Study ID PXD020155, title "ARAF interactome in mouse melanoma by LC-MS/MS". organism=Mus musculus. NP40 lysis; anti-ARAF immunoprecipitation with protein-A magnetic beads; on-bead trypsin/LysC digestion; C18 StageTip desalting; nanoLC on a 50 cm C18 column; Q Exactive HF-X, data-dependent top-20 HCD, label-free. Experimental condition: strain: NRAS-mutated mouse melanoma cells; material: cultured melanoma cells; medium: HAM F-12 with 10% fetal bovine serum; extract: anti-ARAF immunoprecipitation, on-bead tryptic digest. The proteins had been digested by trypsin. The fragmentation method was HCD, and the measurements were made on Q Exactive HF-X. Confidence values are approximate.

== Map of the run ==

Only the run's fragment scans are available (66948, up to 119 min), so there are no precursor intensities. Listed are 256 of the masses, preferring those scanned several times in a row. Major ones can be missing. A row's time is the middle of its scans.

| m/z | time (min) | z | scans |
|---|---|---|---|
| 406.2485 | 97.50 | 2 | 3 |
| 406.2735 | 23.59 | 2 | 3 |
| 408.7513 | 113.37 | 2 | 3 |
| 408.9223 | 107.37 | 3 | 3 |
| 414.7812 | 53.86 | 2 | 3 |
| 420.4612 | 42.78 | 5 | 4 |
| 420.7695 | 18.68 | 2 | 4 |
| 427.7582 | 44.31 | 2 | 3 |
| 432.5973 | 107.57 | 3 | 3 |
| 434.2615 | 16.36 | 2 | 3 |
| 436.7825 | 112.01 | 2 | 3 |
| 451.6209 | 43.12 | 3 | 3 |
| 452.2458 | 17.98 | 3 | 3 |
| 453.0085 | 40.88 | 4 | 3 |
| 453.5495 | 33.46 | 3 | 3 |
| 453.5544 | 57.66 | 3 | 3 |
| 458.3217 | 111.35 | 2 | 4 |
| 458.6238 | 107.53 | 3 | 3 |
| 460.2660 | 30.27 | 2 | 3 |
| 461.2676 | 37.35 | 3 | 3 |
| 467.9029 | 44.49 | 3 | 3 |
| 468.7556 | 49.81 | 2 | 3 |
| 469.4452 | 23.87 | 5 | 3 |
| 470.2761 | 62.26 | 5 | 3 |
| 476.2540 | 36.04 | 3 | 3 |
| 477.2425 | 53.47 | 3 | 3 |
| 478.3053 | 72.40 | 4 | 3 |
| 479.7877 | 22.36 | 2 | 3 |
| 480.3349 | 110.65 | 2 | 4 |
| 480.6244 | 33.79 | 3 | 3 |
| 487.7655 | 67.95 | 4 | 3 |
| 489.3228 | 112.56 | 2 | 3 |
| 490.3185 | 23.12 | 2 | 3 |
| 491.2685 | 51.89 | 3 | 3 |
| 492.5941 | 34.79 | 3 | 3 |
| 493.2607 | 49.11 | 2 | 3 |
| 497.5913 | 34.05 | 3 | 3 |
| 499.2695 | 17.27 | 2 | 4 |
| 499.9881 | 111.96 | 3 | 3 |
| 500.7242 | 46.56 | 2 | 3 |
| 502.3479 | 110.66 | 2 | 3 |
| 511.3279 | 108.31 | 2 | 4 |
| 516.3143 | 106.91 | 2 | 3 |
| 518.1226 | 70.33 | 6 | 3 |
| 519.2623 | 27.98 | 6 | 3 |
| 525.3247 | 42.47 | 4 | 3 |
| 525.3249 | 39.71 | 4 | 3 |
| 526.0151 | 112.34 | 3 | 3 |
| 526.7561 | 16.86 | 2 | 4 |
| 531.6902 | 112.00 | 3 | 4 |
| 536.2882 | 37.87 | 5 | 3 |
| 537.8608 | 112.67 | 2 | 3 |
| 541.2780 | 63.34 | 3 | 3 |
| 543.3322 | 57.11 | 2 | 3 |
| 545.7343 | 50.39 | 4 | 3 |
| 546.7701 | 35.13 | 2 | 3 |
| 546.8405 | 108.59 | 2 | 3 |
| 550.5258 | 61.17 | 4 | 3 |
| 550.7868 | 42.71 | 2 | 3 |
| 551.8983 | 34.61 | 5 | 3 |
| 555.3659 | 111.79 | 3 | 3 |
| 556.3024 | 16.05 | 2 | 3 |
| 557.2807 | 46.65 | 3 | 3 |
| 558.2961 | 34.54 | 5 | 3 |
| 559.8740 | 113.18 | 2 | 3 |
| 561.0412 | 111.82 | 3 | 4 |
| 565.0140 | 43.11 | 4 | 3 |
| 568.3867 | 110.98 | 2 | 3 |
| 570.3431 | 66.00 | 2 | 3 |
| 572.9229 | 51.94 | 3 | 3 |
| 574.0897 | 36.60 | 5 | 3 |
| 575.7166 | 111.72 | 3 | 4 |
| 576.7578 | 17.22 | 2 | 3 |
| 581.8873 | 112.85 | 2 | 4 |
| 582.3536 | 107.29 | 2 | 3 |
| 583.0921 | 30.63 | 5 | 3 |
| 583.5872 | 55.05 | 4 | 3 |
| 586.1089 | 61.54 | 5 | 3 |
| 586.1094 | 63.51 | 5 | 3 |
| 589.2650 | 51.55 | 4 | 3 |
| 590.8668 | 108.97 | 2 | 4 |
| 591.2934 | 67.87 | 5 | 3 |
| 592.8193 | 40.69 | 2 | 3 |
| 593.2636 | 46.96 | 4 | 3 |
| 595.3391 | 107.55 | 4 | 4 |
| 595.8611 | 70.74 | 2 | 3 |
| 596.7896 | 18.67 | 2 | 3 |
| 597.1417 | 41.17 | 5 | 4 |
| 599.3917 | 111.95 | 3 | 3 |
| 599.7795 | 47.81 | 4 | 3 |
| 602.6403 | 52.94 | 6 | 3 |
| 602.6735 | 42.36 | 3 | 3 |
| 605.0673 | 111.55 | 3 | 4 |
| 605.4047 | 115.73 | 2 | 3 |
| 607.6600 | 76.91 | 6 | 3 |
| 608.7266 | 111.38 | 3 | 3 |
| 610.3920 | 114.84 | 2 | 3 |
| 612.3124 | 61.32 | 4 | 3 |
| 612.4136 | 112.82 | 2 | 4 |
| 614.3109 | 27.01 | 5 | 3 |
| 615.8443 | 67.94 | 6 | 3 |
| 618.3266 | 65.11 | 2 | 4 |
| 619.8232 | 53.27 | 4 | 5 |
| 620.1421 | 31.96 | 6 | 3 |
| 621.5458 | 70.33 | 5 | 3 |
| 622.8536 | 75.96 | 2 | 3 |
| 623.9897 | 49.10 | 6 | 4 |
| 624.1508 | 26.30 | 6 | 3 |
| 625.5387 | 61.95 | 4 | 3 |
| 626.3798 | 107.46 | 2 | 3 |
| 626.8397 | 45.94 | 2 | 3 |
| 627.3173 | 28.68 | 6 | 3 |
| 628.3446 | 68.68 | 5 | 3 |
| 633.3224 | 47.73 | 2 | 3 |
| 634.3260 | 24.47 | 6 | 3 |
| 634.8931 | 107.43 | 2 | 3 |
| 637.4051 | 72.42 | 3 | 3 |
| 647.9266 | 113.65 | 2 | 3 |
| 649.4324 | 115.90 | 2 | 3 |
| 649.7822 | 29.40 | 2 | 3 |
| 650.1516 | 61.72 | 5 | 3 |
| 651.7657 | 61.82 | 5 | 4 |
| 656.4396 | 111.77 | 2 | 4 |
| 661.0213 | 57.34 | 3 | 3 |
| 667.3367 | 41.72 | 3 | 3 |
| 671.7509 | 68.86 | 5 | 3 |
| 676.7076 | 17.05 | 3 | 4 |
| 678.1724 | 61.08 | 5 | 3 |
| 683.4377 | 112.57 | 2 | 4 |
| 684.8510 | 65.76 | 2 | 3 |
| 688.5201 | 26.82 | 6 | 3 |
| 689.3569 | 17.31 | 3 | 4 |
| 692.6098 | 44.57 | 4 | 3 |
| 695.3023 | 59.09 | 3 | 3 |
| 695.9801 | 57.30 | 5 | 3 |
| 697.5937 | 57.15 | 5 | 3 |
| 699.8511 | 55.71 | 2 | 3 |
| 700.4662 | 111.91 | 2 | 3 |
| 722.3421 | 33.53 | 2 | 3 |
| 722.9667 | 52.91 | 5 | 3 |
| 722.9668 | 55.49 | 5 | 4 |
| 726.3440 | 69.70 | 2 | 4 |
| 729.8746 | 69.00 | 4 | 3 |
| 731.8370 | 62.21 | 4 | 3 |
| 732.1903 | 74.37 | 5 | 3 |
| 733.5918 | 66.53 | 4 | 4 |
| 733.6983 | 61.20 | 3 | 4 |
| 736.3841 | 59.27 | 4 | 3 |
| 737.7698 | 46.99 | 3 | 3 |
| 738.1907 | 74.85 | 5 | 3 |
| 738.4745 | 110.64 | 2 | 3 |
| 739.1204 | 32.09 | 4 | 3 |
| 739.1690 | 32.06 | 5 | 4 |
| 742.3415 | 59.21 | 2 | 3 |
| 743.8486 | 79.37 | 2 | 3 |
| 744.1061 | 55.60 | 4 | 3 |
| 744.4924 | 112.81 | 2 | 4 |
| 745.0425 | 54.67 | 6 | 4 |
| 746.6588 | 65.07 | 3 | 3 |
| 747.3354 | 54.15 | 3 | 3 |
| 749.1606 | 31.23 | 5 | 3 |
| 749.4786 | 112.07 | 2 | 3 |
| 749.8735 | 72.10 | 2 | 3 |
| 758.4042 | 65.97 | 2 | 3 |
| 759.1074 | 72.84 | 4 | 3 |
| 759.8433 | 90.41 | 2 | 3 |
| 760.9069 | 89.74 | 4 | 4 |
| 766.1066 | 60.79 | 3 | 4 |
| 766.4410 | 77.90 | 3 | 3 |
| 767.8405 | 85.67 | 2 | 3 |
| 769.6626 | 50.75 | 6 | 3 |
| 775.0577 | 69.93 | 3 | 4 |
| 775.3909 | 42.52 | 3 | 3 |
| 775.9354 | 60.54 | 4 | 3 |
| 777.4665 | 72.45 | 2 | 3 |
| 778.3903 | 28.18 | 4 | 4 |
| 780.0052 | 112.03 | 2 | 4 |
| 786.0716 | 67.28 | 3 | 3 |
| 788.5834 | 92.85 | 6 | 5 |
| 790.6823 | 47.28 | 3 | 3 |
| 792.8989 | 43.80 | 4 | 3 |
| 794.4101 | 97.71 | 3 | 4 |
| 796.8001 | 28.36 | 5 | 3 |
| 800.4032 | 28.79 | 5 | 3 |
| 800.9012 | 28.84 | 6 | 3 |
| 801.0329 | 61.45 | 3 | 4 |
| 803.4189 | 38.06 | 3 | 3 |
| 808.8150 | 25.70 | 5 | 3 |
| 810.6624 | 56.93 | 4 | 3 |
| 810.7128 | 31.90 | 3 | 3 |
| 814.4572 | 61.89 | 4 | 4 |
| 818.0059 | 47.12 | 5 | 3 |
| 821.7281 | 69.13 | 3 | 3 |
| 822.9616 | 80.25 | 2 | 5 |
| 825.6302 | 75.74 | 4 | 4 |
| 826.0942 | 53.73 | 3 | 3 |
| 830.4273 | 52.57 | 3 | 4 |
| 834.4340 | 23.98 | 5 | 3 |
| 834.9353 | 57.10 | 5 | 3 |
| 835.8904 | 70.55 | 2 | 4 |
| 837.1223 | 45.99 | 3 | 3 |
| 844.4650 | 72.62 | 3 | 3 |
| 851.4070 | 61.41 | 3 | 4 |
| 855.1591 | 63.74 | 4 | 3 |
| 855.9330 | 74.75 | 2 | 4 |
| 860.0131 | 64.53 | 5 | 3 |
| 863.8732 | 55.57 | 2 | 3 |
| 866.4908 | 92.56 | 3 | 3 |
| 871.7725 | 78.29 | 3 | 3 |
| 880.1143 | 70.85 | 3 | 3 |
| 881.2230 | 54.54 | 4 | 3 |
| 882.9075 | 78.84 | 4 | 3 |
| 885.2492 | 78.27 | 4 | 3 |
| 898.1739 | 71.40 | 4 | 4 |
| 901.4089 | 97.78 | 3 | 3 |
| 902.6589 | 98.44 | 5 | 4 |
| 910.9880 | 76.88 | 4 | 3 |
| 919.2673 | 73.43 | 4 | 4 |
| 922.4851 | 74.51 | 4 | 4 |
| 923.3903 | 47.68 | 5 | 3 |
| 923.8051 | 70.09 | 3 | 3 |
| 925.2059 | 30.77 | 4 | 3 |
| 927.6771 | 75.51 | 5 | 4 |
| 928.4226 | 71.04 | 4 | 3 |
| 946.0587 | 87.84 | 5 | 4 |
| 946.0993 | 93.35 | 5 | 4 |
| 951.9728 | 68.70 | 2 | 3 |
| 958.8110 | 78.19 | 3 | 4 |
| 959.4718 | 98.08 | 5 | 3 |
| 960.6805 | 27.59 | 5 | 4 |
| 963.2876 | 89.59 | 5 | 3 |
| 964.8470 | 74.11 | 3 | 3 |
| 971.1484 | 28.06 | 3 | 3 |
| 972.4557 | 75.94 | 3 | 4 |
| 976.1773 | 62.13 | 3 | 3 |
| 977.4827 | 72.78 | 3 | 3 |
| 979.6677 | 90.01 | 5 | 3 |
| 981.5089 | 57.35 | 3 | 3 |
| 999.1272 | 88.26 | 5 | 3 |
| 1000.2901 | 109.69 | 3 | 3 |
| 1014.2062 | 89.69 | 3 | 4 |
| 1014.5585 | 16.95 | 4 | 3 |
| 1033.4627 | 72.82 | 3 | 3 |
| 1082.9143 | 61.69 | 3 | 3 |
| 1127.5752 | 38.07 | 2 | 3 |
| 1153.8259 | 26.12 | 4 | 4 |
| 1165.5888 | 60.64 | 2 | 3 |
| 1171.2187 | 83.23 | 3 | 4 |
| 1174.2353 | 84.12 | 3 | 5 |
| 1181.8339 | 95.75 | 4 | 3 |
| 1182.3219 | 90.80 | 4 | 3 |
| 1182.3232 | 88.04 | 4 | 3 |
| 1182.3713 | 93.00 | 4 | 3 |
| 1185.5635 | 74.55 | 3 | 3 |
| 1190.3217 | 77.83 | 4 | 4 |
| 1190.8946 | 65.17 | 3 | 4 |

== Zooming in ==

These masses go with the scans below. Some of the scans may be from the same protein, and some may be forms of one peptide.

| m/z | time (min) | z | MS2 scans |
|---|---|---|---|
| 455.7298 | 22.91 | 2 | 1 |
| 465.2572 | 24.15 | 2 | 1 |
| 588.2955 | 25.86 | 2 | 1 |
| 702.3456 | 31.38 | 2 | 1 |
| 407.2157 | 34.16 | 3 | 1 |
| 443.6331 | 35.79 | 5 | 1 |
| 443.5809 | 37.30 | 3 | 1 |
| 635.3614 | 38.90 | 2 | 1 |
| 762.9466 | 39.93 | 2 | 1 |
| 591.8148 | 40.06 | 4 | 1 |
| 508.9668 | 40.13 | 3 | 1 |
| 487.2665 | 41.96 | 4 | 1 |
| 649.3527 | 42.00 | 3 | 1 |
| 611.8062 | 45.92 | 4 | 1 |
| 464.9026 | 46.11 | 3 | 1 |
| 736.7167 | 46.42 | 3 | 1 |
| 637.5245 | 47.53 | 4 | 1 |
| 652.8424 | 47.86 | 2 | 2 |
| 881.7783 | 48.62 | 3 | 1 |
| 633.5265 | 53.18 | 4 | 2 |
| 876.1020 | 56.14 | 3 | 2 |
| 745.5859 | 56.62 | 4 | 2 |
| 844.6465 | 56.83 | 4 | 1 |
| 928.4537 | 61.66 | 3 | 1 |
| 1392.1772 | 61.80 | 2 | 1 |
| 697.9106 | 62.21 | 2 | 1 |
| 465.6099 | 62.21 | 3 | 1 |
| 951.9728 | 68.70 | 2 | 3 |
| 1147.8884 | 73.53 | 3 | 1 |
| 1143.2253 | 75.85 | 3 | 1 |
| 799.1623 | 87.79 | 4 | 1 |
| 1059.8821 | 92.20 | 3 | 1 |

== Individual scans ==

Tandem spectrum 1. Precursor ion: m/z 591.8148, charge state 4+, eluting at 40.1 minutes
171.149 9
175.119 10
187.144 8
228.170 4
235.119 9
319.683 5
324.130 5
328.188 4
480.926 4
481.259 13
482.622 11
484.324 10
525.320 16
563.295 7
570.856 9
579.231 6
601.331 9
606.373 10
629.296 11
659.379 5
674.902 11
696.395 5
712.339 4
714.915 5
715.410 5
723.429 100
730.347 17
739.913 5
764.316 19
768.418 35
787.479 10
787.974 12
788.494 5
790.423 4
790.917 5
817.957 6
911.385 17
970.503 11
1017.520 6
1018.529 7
Interpretation: RVNSGDTVGSSLLRHPSPELSR
Posterior probability: 90%
Matched peaks: 175.12 is y1, 601.33 is y5, 696.40 is y12++, 739.91 is y13++, 768.42 is y14++, 817.96 is y15++, 629.30 is b6, 730.35 is b7, 790.42 is b15++, 712.34 is b7-H2O

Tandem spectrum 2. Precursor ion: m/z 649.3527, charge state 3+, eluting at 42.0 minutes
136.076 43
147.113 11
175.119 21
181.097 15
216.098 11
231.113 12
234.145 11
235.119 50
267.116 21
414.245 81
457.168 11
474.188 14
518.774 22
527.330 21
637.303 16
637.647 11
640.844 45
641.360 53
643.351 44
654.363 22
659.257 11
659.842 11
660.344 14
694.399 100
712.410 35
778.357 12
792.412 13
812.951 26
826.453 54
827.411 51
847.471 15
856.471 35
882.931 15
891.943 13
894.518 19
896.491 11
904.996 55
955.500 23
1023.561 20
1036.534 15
Interpretation: HPSPELSRLISAHSSLSK
Posterior probability: 90%
Matched peaks: 147.11 is y1, 234.15 is y2, 812.95 is y15++, 856.47 is y16++, 905.00 is y17++, 235.12 is b2, 847.47 is y16-H2O++, 896.49 is y17-NH3++, 643.35 is p-H2O+++

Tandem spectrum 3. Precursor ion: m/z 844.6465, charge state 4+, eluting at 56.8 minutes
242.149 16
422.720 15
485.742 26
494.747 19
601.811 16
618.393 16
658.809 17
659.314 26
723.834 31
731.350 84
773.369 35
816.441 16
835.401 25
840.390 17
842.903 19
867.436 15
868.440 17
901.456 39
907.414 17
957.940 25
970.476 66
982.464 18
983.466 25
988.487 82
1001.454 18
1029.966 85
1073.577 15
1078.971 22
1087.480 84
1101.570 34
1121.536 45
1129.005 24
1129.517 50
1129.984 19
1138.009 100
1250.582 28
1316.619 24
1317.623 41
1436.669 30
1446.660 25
Interpretation: TSSRPAMIGSLTDGSTETFWESGDEDKNKTK
Posterior probability: 99%
Matched peaks: 618.39 is y5, 1121.54 is y10, 1250.58 is y11, 1436.67 is y12, 907.41 is y15++, 957.94 is y16++, 1001.45 is y17++, 1029.97 is y18++, 1087.48 is y19++, 1138.01 is y20++, 731.35 is b7, 422.72 is b8++, 901.46 is b9, 988.49 is b10, 494.75 is b10++, 1101.57 is b11, 601.81 is b12++, 1078.97 is y19-NH3++, 1129.01 is y20-H2O++, 485.74 is b10-H2O++, 773.37 is b16-NH3++, 1073.58 is a11, 840.39 is p-NH3++++

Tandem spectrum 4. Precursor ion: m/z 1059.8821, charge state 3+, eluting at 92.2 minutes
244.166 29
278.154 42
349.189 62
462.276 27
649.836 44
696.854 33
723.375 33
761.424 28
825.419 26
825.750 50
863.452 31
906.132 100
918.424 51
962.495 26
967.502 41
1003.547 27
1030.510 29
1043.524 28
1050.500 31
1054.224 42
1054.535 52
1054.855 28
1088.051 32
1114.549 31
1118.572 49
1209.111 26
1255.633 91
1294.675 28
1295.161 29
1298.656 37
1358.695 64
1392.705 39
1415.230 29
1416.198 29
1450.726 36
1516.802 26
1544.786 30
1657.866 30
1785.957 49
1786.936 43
Interpretation: GERNFQWPVLAFVIQHHDLEGLEIAMK
Posterior probability: 99%
Matched peaks: 278.15 is y2, 349.19 is y3, 462.28 is y4, 761.42 is y7, 1003.55 is y9, 1118.57 is y10, 1255.63 is y11, 1392.71 is y12, 696.85 is y12++, 918.42 is b7, 1114.55 is b9, 1298.66 is b11, 649.84 is b11++, 723.38 is b12++, 1544.79 is b13, 1657.87 is b14, 1785.96 is b15, 1088.05 is b18++, 1209.11 is b20++, 1358.70 is b23++, 1415.23 is b24++, 1450.73 is b25++, 967.50 is y17-NH3++, 1516.80 is a13, 1054.22 is p-NH3+++

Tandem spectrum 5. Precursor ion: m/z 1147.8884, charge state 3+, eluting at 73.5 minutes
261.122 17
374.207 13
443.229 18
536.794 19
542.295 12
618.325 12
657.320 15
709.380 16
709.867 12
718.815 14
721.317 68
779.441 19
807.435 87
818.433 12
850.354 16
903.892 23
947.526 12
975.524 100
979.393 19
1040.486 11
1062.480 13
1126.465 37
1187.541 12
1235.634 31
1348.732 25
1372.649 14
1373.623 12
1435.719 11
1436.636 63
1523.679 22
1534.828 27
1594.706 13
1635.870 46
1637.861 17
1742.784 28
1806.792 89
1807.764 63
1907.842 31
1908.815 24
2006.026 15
Interpretation: YLRSTSVPAPYISVTPDASPNVFEEPESNM(+15.99)K
Posterior probability: 90%
Matched peaks: 721.32 is y6, 850.35 is y7, 979.39 is y8, 1126.47 is y9, 1436.64 is y12, 718.82 is y12++, 1523.68 is y13, 1594.71 is y14, 1806.79 is y16, 903.89 is y16++, 1907.84 is y17, 807.44 is b7, 975.52 is b9, 536.79 is b10++, 1235.63 is b11, 618.33 is b11++, 1348.73 is b12, 1534.83 is b14, 1635.87 is b15, 818.43 is b15++, 2006.03 is b19, 657.32 is y6-CH4SO, 1062.48 is y9-CH4SO, 1742.78 is y16-CH4SO, 709.38 is b13-H2O++, 709.87 is b13-NH3++, 779.44 is a7, 947.53 is a9, 261.12 is PY internal, 374.21 is PYI internal, 542.30 is PAPYI internal

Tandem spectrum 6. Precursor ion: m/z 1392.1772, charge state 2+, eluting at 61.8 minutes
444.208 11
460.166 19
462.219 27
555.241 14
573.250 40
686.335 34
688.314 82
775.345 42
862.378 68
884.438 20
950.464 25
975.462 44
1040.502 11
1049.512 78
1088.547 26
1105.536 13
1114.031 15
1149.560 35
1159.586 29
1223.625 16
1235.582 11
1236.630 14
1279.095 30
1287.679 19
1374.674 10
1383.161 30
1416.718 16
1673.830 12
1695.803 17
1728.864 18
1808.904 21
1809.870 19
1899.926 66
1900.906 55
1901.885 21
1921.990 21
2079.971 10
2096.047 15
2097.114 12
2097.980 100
Interpretation: LISGDAEPTPEQEEKALLSSPEGEEK
Posterior probability: 99%
Matched peaks: 462.22 is y4, 688.31 is y6, 775.35 is y7, 862.38 is y8, 975.46 is y9, 1088.55 is y10, 1159.59 is y11, 1287.68 is y12, 1416.72 is y13, 1673.83 is y15, 1899.93 is y17, 950.46 is y17++, 1049.51 is y19++, 1114.03 is y20++, 1149.56 is y21++, 1235.58 is y23++, 1279.10 is y24++, 686.34 is b7, 884.44 is b9, 1695.80 is b16, 1808.90 is b17, 1921.99 is b18, 2096.05 is b20, 444.21 is y4-H2O, 573.25 is y5-H2O, 1040.50 is y19-H2O++, 1105.54 is y20-NH3++, 1383.16 is p-H2O++

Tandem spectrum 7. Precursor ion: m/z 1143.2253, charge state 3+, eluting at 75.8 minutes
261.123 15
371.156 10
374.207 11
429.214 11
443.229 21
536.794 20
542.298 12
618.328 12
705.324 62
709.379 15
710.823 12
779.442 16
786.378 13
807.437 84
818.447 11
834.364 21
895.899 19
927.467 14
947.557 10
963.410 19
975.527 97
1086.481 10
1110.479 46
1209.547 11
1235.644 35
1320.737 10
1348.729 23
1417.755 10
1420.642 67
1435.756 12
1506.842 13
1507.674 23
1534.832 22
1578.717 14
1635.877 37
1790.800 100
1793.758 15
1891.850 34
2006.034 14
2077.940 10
Interpretation: YLRSTSVPAPYISVTPDASPNVFEEPESNMK picked at isotope +2
Posterior probability: 99%
Matched peaks: 705.32 is y6, 834.36 is y7, 963.41 is y8, 1110.48 is y9, 1209.55 is y10, 1420.64 is y12, 710.82 is y12++, 1507.67 is y13, 1578.72 is y14, 1790.80 is y16, 895.90 is y16++, 1891.85 is y17, 2077.94 is y19, 807.44 is b7, 975.53 is b9, 536.79 is b10++, 1235.64 is b11, 618.33 is b11++, 1348.73 is b12, 1435.76 is b13, 1534.83 is b14, 1635.88 is b15, 818.45 is b15++, 2006.03 is b19, 1417.76 is b13-H2O, 709.38 is b13-H2O++, 779.44 is a7, 1320.74 is a12, 1506.84 is a14, 261.12 is PY internal, 371.16 is PDAS internal, 374.21 is PYI internal, 429.21 is PAPY internal, 542.30 is PAPYI internal

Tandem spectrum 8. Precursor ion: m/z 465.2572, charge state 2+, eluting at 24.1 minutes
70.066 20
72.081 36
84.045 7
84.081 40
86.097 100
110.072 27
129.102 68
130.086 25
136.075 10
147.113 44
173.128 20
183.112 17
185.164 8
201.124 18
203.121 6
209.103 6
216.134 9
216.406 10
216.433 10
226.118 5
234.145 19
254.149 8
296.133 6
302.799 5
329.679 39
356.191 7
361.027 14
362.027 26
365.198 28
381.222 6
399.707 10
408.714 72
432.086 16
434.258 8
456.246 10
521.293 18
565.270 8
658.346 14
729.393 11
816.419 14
Interpretation: ISAHSSLSK
Posterior probability: 99%
Matched peaks: 147.11 is y1, 234.15 is y2, 434.26 is y4, 521.29 is y5, 658.35 is y6, 329.68 is y6++, 729.39 is y7, 365.20 is y7++, 816.42 is y8, 408.71 is y8++, 201.12 is b2, 129.10 is y1-H2O, 130.09 is y1-NH3, 216.13 is y2-H2O, 356.19 is y7-H2O++, 399.71 is y8-H2O++, 183.11 is b2-H2O, 254.15 is b3-H2O, 565.27 is b6-H2O, 173.13 is a2, 456.25 is p-H2O++, 209.10 is AH internal, 296.13 is SAH internal, 84.08 is immonium K-NH3, 86.10 is immonium L/I, 110.07 is immonium H

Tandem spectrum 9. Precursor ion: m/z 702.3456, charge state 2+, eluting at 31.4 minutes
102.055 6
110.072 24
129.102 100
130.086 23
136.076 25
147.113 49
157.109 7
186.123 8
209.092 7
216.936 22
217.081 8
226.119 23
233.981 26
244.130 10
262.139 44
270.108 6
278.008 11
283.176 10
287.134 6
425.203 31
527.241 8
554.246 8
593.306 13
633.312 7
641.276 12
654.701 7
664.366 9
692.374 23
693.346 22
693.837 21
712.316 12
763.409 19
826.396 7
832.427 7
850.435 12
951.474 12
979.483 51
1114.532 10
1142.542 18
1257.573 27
Interpretation: RSYSVVASEYDK
Posterior probability: 99%
Matched peaks: 147.11 is y1, 262.14 is y2, 425.20 is y3, 554.25 is y4, 641.28 is y5, 712.32 is y6, 593.31 is b5, 692.37 is b6, 763.41 is b7, 850.44 is b8, 979.48 is b9, 1142.54 is b10, 1257.57 is b11, 129.10 is y1-H2O, 130.09 is y1-NH3, 244.13 is y2-H2O, 832.43 is b8-H2O, 693.35 is p-H2O++, 693.84 is p-NH3++, 217.08 is SE internal, 102.06 is immonium E, 136.08 is immonium Y

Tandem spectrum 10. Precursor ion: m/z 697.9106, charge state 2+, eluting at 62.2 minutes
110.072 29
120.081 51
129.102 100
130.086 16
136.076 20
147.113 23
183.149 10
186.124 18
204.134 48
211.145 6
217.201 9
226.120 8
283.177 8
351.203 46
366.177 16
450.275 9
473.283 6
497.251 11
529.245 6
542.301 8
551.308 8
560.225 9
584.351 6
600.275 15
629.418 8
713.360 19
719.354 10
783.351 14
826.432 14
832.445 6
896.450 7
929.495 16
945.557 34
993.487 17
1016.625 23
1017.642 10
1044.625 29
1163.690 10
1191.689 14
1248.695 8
Interpretation: VFRLITSQVFGK
Posterior probability: 90%
Matched peaks: 147.11 is y1, 204.13 is y2, 351.20 is y3, 450.28 is y4, 629.42 is b5, 945.56 is b8, 473.28 is b8++, 1044.63 is b9, 1191.69 is b10, 1248.70 is b11, 129.10 is y1-H2O, 130.09 is y1-NH3, 186.12 is y2-H2O, 1016.63 is a9, 1163.69 is a10, 120.08 is immonium F

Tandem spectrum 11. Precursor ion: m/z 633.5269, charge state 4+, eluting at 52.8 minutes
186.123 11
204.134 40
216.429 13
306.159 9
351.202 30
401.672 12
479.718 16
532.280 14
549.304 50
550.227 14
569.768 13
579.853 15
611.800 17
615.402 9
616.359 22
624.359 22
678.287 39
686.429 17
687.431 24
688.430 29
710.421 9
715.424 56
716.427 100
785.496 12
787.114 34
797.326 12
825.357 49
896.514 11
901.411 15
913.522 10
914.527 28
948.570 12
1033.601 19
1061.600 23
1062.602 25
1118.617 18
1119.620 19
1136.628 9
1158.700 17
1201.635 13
Interpretation: HHHENFVGYQDDNLFQDEMR
Posterior probability: 90%
Matched peaks: 306.16 is y2, 550.23 is y4, 678.29 is y5, 825.36 is y6, 401.67 is b6++, 901.41 is b7, 479.72 is b8++, 797.33 is b13++
Apparently also in the isolation window: RFVNVVPTFGK, 2+, precursor 632.36. Ions: 204.13 is y2, 351.20 is y3, 549.30 is y5, 616.36 is b5, 715.42 is b6, 913.52 is b8

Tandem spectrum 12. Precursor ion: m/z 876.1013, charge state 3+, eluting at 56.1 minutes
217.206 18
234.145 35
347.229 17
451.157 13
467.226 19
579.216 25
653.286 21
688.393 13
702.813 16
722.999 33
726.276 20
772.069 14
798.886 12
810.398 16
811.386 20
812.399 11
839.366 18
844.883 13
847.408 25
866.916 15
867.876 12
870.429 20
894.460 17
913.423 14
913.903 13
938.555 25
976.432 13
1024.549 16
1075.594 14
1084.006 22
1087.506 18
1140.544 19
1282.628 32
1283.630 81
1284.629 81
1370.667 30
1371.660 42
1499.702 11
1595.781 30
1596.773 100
Interpretation: (-17.03)-QSDHQFLHQSNVFHHINNILSK
Posterior probability: 99%
Matched peaks: 234.15 is y2, 347.23 is y3, 688.39 is y6, 938.56 is y8, 1075.59 is y9, 894.46 is y15++, 1024.55 is y17++, 451.16 is b4, 579.22 is b5, 726.28 is b6, 839.37 is b7, 976.43 is b8, 653.29 is b11++, 702.81 is b12++, 844.88 is b14++, 913.42 is b15++, 1084.01 is b18++, 1140.54 is b19++, 870.43 is p-NH3+++

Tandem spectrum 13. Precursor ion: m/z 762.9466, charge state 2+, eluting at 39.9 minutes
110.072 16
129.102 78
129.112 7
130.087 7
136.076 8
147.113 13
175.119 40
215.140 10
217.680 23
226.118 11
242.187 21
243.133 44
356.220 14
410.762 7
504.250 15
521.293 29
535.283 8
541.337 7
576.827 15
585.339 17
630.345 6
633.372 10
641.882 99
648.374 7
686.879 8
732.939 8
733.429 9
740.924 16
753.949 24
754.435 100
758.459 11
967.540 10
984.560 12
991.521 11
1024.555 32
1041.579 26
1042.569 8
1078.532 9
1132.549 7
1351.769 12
Interpretation: IELKGPENTLRVR
Posterior probability: 99%
Matched peaks: 175.12 is y1, 758.46 is y6, 984.56 is y8, 1041.58 is y9, 521.29 is y9++, 585.34 is y10++, 641.88 is y11++, 243.13 is b2, 356.22 is b3, 541.34 is b5, 967.54 is y8-NH3, 1024.56 is y9-NH3, 576.83 is y10-NH3++, 633.37 is y11-NH3++, 215.14 is a2, 753.95 is p-H2O++, 754.44 is p-NH3++, 242.19 is LK internal, 129.11 is immonium R

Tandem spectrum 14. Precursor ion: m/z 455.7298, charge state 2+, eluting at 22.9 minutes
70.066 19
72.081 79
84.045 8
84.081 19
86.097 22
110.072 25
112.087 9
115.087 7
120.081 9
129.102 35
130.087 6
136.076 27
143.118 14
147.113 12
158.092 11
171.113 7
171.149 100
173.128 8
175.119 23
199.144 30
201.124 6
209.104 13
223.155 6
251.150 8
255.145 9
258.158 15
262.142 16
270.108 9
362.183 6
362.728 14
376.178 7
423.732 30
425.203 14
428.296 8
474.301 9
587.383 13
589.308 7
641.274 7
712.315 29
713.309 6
Relative to scan 9, this peptide measures about 493.23 Da lighter. Shared peaks include scan 9's y1, y2, y3, y5 and y6. Shifted by that mass: scan 9's b6 to 199.14 (b2 here).
Interpretation: VVASEYDK
Posterior probability: 99%
Matched peaks: 147.11 is y1, 262.14 is y2, 425.20 is y3, 641.27 is y5, 712.32 is y6, 199.14 is b2, 129.10 is y1-H2O, 130.09 is y1-NH3, 171.15 is a2, 143.12 is VA-CO internal, 171.11 is VA internal, 72.08 is immonium V, 84.05 is immonium E-H2O, 84.08 is immonium K-NH3, 136.08 is immonium Y

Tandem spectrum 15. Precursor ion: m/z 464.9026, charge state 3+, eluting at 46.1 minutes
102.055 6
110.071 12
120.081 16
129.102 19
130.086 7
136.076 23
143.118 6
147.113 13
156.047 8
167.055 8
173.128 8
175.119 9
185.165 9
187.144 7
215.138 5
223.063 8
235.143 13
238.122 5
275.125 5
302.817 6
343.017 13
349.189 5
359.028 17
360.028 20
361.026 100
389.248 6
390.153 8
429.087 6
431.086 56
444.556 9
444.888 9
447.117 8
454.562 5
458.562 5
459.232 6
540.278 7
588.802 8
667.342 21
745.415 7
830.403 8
Interpretation: HHDLEGLEIAMK
Posterior probability: 65%
Matched peaks: 147.11 is y1, 349.19 is y3, 275.13 is b2, 390.15 is b3, 129.10 is y1-H2O, 130.09 is y1-NH3, 459.23 is p-NH3+++, 102.06 is immonium E, 110.07 is immonium H

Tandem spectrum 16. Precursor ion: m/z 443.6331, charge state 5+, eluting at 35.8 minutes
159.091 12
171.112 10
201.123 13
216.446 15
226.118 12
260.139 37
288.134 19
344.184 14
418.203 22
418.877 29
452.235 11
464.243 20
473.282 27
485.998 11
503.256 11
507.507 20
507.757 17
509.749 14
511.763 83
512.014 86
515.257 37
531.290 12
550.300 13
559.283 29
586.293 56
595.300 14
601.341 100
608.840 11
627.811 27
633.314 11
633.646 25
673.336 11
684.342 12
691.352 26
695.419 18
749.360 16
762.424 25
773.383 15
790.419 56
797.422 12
Interpretation: GINARYVSVHVDNSRDLGNK
Posterior probability: 90%
Matched peaks: 452.24 is y8++, 509.75 is y9++, 559.28 is y10++, 627.81 is y11++, 418.88 is y11+++, 171.11 is b2, 595.30 is b16+++

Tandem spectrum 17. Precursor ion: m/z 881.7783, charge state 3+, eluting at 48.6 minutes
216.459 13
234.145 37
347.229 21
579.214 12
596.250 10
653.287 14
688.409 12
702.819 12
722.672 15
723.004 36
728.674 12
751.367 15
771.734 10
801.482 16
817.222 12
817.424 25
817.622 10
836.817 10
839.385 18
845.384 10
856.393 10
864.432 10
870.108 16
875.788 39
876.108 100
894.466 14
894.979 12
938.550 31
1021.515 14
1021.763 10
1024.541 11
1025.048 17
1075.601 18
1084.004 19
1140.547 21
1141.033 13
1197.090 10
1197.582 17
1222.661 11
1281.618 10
Relative to scan 12, this peptide measures about 17.03 Da heavier. Shared peaks include scan 12's y2, y3, y6, y8, y9, y15++ and y17++. Moved by the same mass: that scan's b5 to 596.25, b7 to 856.39.
Interpretation: QSDHQFLHQSNVFHHINNILSK
Posterior probability: 90%
Matched peaks: 234.15 is y2, 347.23 is y3, 688.41 is y6, 801.48 is y7, 938.55 is y8, 1075.60 is y9, 1222.66 is y10, 894.47 is y15++, 1024.54 is y17++, 771.73 is y19+++, 596.25 is b5, 856.39 is b7, 817.42 is y14-NH3++, 579.21 is b5-NH3, 653.29 is b11-NH3++, 702.82 is b12-NH3++, 1084.00 is b18-NH3++, 1140.55 is b19-NH3++, 1197.09 is b20-NH3++, 875.79 is p-H2O+++, 876.11 is p-NH3+++, 1025.05 is y17++ iso1, 1197.58 is b20-NH3++ iso1

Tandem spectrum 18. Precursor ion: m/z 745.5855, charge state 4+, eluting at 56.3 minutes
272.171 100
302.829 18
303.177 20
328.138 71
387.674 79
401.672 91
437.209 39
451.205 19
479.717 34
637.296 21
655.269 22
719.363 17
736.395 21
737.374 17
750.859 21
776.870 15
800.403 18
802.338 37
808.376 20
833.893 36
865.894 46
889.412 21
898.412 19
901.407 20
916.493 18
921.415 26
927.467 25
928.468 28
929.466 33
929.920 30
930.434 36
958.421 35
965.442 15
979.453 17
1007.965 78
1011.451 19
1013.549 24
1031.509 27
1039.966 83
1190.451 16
Compared with scan 11, the neutral mass is about 448.23 Da heavier. The peaks in common include scan 11's b6++, b7 and b8++.
Interpretation: HHHENFVGYQDDNLFQDEM(+15.99)RYLR
Posterior probability: 90%
Matched peaks: 637.30 is y9++, 750.86 is y11++, 808.38 is y12++, 865.89 is y13++, 929.92 is y14++, 1011.45 is y15++, 1039.97 is y16++, 655.27 is b5, 328.14 is b5++, 802.34 is b6, 401.67 is b6++, 901.41 is b7, 451.21 is b7++, 958.42 is b8, 479.72 is b8++, 737.37 is y5-NH3, 833.89 is y13-CH4SO++, 921.42 is y14-NH3++, 979.45 is y15-CH4SO++, 1007.97 is y16-CH4SO++, 930.43 is a8

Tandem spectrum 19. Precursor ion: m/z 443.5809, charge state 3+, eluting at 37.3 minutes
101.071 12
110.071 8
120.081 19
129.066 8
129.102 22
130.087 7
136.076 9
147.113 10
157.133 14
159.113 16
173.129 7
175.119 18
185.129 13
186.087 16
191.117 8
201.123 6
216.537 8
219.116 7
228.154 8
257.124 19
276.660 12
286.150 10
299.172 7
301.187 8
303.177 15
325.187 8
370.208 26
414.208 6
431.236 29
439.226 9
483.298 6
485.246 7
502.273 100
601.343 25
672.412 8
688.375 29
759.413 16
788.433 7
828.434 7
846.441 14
Interpretation: IAGQISASVAQQR
Posterior probability: 99%
Matched peaks: 175.12 is y1, 303.18 is y2, 431.24 is y3, 502.27 is y4, 601.34 is y5, 688.38 is y6, 759.41 is y7, 846.44 is y8, 185.13 is b2, 370.21 is b4, 483.30 is b5, 286.15 is y2-NH3, 414.21 is y3-NH3, 485.25 is y4-NH3, 828.43 is y8-H2O, 157.13 is a2, 129.07 is AG internal, 173.13 is IS-CO internal, 186.09 is GQ internal, 201.12 is IS internal, 257.12 is QQ internal, 299.17 is GQI internal, 101.07 is immonium Q

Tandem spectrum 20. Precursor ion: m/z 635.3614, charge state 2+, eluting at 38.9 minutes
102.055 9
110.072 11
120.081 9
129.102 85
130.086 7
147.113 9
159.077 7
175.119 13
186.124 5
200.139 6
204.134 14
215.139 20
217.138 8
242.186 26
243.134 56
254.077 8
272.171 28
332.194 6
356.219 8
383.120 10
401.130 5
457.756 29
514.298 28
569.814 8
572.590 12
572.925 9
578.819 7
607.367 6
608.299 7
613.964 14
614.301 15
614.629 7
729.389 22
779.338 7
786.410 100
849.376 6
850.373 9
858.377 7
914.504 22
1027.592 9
Compared with scan 13, this peptide measures about 255.17 Da lighter. Shared peaks include that scan's b2, b3 and y1. Moved by the same mass, divided by the ion's charge: scan 13's y8 to 729.39 (y6 here), y9 to 786.41 (y7 here), y10++ to 457.76 (y8++ here), y11++ to 514.30 (y9++ here).
Interpretation: IELKGPENTLR
Posterior probability: 99%
Matched peaks: 175.12 is y1, 729.39 is y6, 786.41 is y7, 914.50 is y8, 457.76 is y8++, 1027.59 is y9, 514.30 is y9++, 578.82 is y10++, 243.13 is b2, 356.22 is b3, 569.81 is y10-H2O++, 215.14 is a2, 186.12 is KG internal, 242.19 is LK internal, 102.06 is immonium E

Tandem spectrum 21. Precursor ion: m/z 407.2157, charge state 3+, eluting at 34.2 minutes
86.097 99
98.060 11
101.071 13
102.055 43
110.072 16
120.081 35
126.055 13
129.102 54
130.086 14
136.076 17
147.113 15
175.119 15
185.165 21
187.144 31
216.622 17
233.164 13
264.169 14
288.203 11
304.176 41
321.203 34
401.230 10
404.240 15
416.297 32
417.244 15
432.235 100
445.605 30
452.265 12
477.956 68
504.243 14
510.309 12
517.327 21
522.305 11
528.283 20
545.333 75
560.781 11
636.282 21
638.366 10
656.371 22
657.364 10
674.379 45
Interpretation: VLGWKDGESTK
Posterior probability: 90%
Matched peaks: 147.11 is y1, 636.28 is y6, 504.24 is y9++, 560.78 is y10++, 129.10 is y1-H2O, 130.09 is y1-NH3, 185.17 is a2, 86.10 is immonium L/I, 102.06 is immonium E

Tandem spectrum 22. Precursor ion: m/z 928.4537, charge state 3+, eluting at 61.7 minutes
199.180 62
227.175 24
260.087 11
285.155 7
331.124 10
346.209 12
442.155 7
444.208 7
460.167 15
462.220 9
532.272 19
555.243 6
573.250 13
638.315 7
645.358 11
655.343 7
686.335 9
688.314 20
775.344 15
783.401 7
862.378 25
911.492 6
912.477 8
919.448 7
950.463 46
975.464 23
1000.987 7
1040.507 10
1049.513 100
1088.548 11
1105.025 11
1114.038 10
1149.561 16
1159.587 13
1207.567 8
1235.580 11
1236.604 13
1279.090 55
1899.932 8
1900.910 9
The same neutral mass as scan 6, at another charge and at about the same time. Shared peaks include scan 6's y11, y17, y17++, y19++, y20++, y21++, y23++ and y24++.
Interpretation: LISGDAEPTPEQEEKALLSSPEGEEK
Posterior probability: 99%
Matched peaks: 462.22 is y4, 688.31 is y6, 775.34 is y7, 862.38 is y8, 975.46 is y9, 1088.55 is y10, 1159.59 is y11, 1899.93 is y17, 950.46 is y17++, 1000.99 is y18++, 1049.51 is y19++, 1114.04 is y20++, 1149.56 is y21++, 1235.58 is y23++, 1279.09 is y24++, 227.18 is b2, 686.34 is b7, 444.21 is y4-H2O, 573.25 is y5-H2O, 1040.51 is y19-H2O++, 1105.03 is y20-H2O++, 199.18 is a2, 260.09 is SGD internal, 331.12 is SGDA internal

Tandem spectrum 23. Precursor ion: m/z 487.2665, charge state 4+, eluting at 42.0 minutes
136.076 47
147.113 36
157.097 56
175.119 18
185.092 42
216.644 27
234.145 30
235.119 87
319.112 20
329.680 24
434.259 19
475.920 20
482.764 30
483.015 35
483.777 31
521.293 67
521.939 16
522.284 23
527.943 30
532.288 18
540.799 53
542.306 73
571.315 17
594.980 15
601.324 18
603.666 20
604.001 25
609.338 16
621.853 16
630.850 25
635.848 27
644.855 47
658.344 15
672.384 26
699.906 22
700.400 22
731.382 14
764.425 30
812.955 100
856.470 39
Same neutral mass as scan 2, in a different charge state and at about the same time. Shared peaks include that scan's b2, y1, y2, y15++ and y16++.
Interpretation: HPSPELSRLISAHSSLSK
Posterior probability: 99%
Matched peaks: 147.11 is y1, 234.15 is y2, 434.26 is y4, 521.29 is y5, 658.34 is y6, 329.68 is y6++, 699.91 is y13++, 764.43 is y14++, 812.96 is y15++, 542.31 is y15+++, 856.47 is y16++, 571.32 is y16+++, 603.67 is y17+++, 235.12 is b2, 609.34 is b11++, 644.86 is b12++, 475.92 is b13+++, 635.85 is b12-H2O++, 482.76 is p-H2O++++, 483.02 is p-NH3++++, 157.10 is PS-CO internal, 185.09 is PS internal, 604.00 is y17+++ iso1

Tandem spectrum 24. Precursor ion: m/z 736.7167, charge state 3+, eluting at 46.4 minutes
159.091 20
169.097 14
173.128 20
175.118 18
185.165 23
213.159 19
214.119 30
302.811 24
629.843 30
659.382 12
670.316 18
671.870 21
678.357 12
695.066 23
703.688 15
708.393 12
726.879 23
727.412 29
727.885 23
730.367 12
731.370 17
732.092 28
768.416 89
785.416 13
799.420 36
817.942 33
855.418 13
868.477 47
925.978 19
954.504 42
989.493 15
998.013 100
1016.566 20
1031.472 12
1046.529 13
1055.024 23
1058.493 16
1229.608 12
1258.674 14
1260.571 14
Relative to scan 1, this peptide measures about 156.10 Da lighter. Shared peaks include scan 1's y1, y14++ and y15++.
Interpretation: VNSGDTVGSSLLRHPSPELSR
Posterior probability: 90%
Matched peaks: 175.12 is y1, 785.42 is y7, 768.42 is y14++, 817.94 is y15++, 868.48 is y16++, 925.98 is y17++, 954.50 is y18++, 998.01 is y19++, 1055.02 is y20++, 703.69 is y20+++, 214.12 is b2, 989.49 is y19-NH3++, 1046.53 is y20-NH3++

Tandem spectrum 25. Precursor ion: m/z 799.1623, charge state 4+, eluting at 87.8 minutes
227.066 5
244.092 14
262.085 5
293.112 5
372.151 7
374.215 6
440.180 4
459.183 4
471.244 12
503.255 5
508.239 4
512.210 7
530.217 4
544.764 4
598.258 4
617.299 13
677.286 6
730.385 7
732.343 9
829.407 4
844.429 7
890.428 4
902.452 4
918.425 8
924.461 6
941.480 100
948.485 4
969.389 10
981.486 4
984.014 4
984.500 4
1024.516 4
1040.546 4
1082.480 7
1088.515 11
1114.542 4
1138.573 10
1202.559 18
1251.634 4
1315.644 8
Interpretation: GERNFQWPVLAFVIQHHDLEGLEIAM(+15.99)K
Posterior probability: 60%
Matched peaks: 948.49 is y16++, 984.01 is y17++, 1040.55 is y18++, 732.34 is b6, 918.43 is b7, 508.24 is b8++, 1114.54 is b9, 890.43 is a7

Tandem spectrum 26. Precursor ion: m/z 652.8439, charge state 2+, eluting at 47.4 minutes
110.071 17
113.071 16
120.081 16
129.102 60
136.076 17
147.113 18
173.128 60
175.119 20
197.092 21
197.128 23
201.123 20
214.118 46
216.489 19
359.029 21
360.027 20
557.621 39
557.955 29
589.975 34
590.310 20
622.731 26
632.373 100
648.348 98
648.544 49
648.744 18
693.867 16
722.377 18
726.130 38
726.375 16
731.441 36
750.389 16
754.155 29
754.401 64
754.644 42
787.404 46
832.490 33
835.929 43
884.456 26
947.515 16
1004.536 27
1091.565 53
Interpretation: VNSGDTVGSSLLR
Posterior probability: 99%
Matched peaks: 175.12 is y1, 632.37 is y6, 731.44 is y7, 832.49 is y8, 947.52 is y9, 1004.54 is y10, 1091.57 is y11, 214.12 is b2, 197.09 is b2-NH3

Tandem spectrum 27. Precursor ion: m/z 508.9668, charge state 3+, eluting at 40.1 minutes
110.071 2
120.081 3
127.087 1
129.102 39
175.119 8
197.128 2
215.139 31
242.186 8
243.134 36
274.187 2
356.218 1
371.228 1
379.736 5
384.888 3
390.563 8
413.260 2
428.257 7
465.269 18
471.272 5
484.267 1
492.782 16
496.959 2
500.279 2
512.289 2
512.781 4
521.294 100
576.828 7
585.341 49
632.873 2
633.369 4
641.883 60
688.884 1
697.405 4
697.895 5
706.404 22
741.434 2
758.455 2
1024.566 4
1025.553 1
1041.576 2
Same neutral mass as scan 13, at another charge and at about the same time. Recurring here: that scan's b2, b3, y1, y9, y9++, y10++ and y11++.
Interpretation: IELKGPENTLRVR
Posterior probability: 99%
Matched peaks: 175.12 is y1, 274.19 is y2, 379.74 is y6++, 492.78 is y8++, 1041.58 is y9, 521.29 is y9++, 585.34 is y10++, 390.56 is y10+++, 641.88 is y11++, 428.26 is y11+++, 706.40 is y12++, 471.27 is y12+++, 243.13 is b2, 356.22 is b3, 413.26 is y3-NH3, 741.43 is y6-NH3, 484.27 is y8-NH3++, 512.29 is y9-H2O++, 512.78 is y9-NH3++, 576.83 is y10-NH3++, 632.87 is y11-H2O++, 633.37 is y11-NH3++, 697.41 is y12-H2O++, 697.90 is y12-NH3++, 215.14 is a2, 242.19 is LK internal, 371.23 is ELK internal

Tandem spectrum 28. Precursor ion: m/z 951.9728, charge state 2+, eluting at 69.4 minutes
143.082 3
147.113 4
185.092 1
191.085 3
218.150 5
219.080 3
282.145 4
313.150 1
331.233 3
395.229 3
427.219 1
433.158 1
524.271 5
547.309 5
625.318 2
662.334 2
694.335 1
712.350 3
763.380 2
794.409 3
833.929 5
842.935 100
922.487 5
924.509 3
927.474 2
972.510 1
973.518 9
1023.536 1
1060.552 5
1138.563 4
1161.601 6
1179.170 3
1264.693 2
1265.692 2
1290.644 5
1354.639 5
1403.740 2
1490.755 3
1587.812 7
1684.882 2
Interpretation: SMPPSLETSPITDTDLAK
Posterior probability: 99%
Matched peaks: 147.11 is y1, 218.15 is y2, 331.23 is y3, 547.31 is y5, 662.33 is y6, 763.38 is y7, 973.52 is y9, 1060.55 is y10, 1161.60 is y11, 1290.64 is y12, 1490.76 is y14, 1587.81 is y15, 794.41 is y15++, 842.94 is y16++, 219.08 is b2, 833.93 is y16-H2O++, 191.09 is a2, 185.09 is PS internal, 282.15 is PPS internal, 395.23 is PPSL internal, 427.22 is PSLE internal, 433.16 is TDTD internal, 524.27 is PPSLE internal, 625.32 is PPSLET internal

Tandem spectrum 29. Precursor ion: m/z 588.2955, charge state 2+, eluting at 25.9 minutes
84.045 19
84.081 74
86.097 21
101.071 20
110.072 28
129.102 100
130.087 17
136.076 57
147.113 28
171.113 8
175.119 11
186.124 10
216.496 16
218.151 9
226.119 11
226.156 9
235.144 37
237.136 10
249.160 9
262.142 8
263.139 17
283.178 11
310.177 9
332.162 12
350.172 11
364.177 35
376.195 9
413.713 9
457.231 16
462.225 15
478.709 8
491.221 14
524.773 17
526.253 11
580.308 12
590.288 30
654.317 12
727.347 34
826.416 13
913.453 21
Interpretation: YVSVHVDNSR
Posterior probability: 99%
Matched peaks: 175.12 is y1, 376.20 is y3, 491.22 is y4, 590.29 is y5, 727.35 is y6, 364.18 is y6++, 826.42 is y7, 413.71 is y7++, 913.45 is y8, 457.23 is y8++, 263.14 is b2, 350.17 is b3, 332.16 is b3-H2O, 235.14 is a2, 237.14 is VH internal, 110.07 is immonium H, 136.08 is immonium Y

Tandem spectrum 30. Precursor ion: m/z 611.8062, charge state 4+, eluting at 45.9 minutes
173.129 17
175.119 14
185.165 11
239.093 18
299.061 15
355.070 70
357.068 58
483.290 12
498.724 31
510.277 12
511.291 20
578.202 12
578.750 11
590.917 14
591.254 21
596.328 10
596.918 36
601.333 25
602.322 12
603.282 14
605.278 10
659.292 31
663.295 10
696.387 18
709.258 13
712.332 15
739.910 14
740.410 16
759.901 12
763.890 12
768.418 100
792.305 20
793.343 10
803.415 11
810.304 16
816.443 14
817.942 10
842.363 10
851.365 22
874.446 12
Compared with scan 1, this peptide measures about 79.97 Da heavier. The peaks in common include that scan's y1, y5, y12++, y13++, y14++ and y15++. Moved by the same mass: that scan's b6 to 709.26, b7 to 810.30.
Interpretation: RVNS(+79.97)GDTVGSSLLRHPSPELSR
Posterior probability: 80%
Matched peaks: 175.12 is y1, 601.33 is y5, 596.33 is y10++, 696.39 is y12++, 739.91 is y13++, 768.42 is y14++, 817.94 is y15++, 709.26 is b6, 810.30 is b7, 759.90 is y14-NH3++, 712.33 is b7-H3PO4, 792.31 is b7-H2O, 740.41 is y13++ iso1

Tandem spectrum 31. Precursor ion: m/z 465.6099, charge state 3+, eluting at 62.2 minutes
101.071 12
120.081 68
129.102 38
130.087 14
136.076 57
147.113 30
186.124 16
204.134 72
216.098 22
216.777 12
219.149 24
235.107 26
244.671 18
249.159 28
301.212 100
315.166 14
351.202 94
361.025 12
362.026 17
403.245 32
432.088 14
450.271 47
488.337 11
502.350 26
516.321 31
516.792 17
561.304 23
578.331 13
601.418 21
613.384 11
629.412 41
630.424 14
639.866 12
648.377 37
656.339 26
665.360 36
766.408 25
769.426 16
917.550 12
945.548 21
The same neutral mass as scan 10, at another charge and at about the same time. The peaks in common include that scan's b5, b8, y1, y2, y3 and y4.
Interpretation: VFRLITSQVFGK
Posterior probability: 99%
Matched peaks: 147.11 is y1, 204.13 is y2, 351.20 is y3, 450.27 is y4, 578.33 is y5, 665.36 is y6, 766.41 is y7, 648.38 is y11++, 403.25 is b3, 629.41 is b5, 945.55 is b8, 129.10 is y1-H2O, 130.09 is y1-NH3, 186.12 is y2-H2O, 561.30 is y5-NH3, 639.87 is y11-NH3++, 219.15 is a2, 601.42 is a5, 917.55 is a8, 216.10 is SQ internal, 315.17 is SQV internal, 101.07 is immonium Q, 120.08 is immonium F

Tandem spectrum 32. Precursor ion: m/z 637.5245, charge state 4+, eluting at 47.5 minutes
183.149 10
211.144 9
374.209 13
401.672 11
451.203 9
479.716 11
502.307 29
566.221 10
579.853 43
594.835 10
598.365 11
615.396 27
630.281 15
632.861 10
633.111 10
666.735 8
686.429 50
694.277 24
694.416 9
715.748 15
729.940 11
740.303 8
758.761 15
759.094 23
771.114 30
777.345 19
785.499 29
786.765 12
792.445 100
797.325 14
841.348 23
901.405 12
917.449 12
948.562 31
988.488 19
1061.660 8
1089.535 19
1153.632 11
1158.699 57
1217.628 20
Compared with scan 11, this peptide measures about 15.99 Da heavier. Shared peaks include scan 11's b6++, b7, b8++ and b13++. Shifted by that mass: scan 11's y4 to 566.22, y5 to 694.28, y6 to 841.35.
Interpretation: HHHENFVGYQDDNLFQDEM(+15.99)R
Posterior probability: 90%
Matched peaks: 566.22 is y4, 694.28 is y5, 841.35 is y6, 401.67 is b6++, 901.41 is b7, 479.72 is b8++, 740.30 is b12++, 797.33 is b13++, 630.28 is y5-CH4SO, 777.35 is y6-CH4SO

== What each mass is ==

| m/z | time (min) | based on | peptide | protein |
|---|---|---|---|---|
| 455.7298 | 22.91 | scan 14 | VVASEYDK | Mycbp2 |
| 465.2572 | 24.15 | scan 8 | ISAHSSLSK | Mycbp2 |
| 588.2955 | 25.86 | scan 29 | YVSVHVDNSR | Mycbp2 |
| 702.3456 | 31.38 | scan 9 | RSYSVVASEYDK | Mycbp2 |
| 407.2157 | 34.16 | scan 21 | VLGWKDGESTK | Mycbp2 |
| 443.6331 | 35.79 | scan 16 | GINARYVSVHVDNSRDLGNK | Mycbp2 |
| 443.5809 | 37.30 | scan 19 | IAGQISASVAQQR | Mycbp2 |
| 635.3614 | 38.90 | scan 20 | IELKGPENTLR | Mycbp2 |
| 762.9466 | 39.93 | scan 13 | IELKGPENTLRVR | Mycbp2 |
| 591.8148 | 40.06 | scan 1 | RVNSGDTVGSSLLRHPSPELSR | Mycbp2 |
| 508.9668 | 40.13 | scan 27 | IELKGPENTLRVR | Mycbp2 |
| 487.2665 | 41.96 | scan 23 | HPSPELSRLISAHSSLSK | Mycbp2 |
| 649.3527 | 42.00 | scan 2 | HPSPELSRLISAHSSLSK | Mycbp2 |
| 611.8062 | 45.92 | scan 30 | RVNS(+79.97)GDTVGSSLLRHPSPELSR (uncertain) | Mycbp2, if the peptide is right |
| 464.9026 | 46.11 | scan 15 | HHDLEGLEIAMK (uncertain) | Mycbp2, if the peptide is right |
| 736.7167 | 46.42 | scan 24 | VNSGDTVGSSLLRHPSPELSR | Mycbp2 |
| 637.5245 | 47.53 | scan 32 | HHHENFVGYQDDNLFQDEM(+15.99)R | Mycbp2 |
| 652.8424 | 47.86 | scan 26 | VNSGDTVGSSLLR | Mycbp2 |
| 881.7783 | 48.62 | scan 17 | QSDHQFLHQSNVFHHINNILSK | Mycbp2 |
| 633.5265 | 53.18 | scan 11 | HHHENFVGYQDDNLFQDEMR | Mycbp2 |
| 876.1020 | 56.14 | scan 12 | (-17.03)-QSDHQFLHQSNVFHHINNILSK | Mycbp2 |
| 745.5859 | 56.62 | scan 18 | HHHENFVGYQDDNLFQDEM(+15.99)RYLR | Mycbp2 |
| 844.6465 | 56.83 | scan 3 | TSSRPAMIGSLTDGSTETFWESGDEDKNKTK | Mycbp2 |
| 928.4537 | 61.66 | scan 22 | LISGDAEPTPEQEEKALLSSPEGEEK | Mycbp2 |
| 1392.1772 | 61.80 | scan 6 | LISGDAEPTPEQEEKALLSSPEGEEK | Mycbp2 |
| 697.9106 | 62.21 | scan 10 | VFRLITSQVFGK | Mycbp2 |
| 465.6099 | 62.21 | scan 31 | VFRLITSQVFGK | Mycbp2 |
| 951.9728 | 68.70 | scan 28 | SMPPSLETSPITDTDLAK | Mycbp2 |
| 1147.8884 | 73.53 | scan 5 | YLRSTSVPAPYISVTPDASPNVFEEPESNM(+15.99)K | Mycbp2 |
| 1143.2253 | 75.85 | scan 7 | YLRSTSVPAPYISVTPDASPNVFEEPESNMK picked at isotope +2 | Mycbp2 |
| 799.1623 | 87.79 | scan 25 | GERNFQWPVLAFVIQHHDLEGLEIAM(+15.99)K (uncertain) | Mycbp2, if the peptide is right |
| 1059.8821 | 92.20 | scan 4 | GERNFQWPVLAFVIQHHDLEGLEIAMK | Mycbp2 |

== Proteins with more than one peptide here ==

- Scans 1, 2, 3, 4, 5, 6, 7, 8, 9, 10, 11, 12, 13, 14, 16, 17, 18, 19, 20, 21, 22, 23, 24, 26, 27, 28, 29, 31 and 32: 22 peptides of E3 ubiquitin-protein ligase MYCBP2 (Mycbp2, Q7TPH6). These scans cover residues 3473-3541, 3547-3558, 3574-3632, 3758-3779, 3821-3851, 3860-3879, 3924-3936, 3940-3963 and 3972-4009 of its 4749 residues. Scans 15, 25 and 30 may belong here too.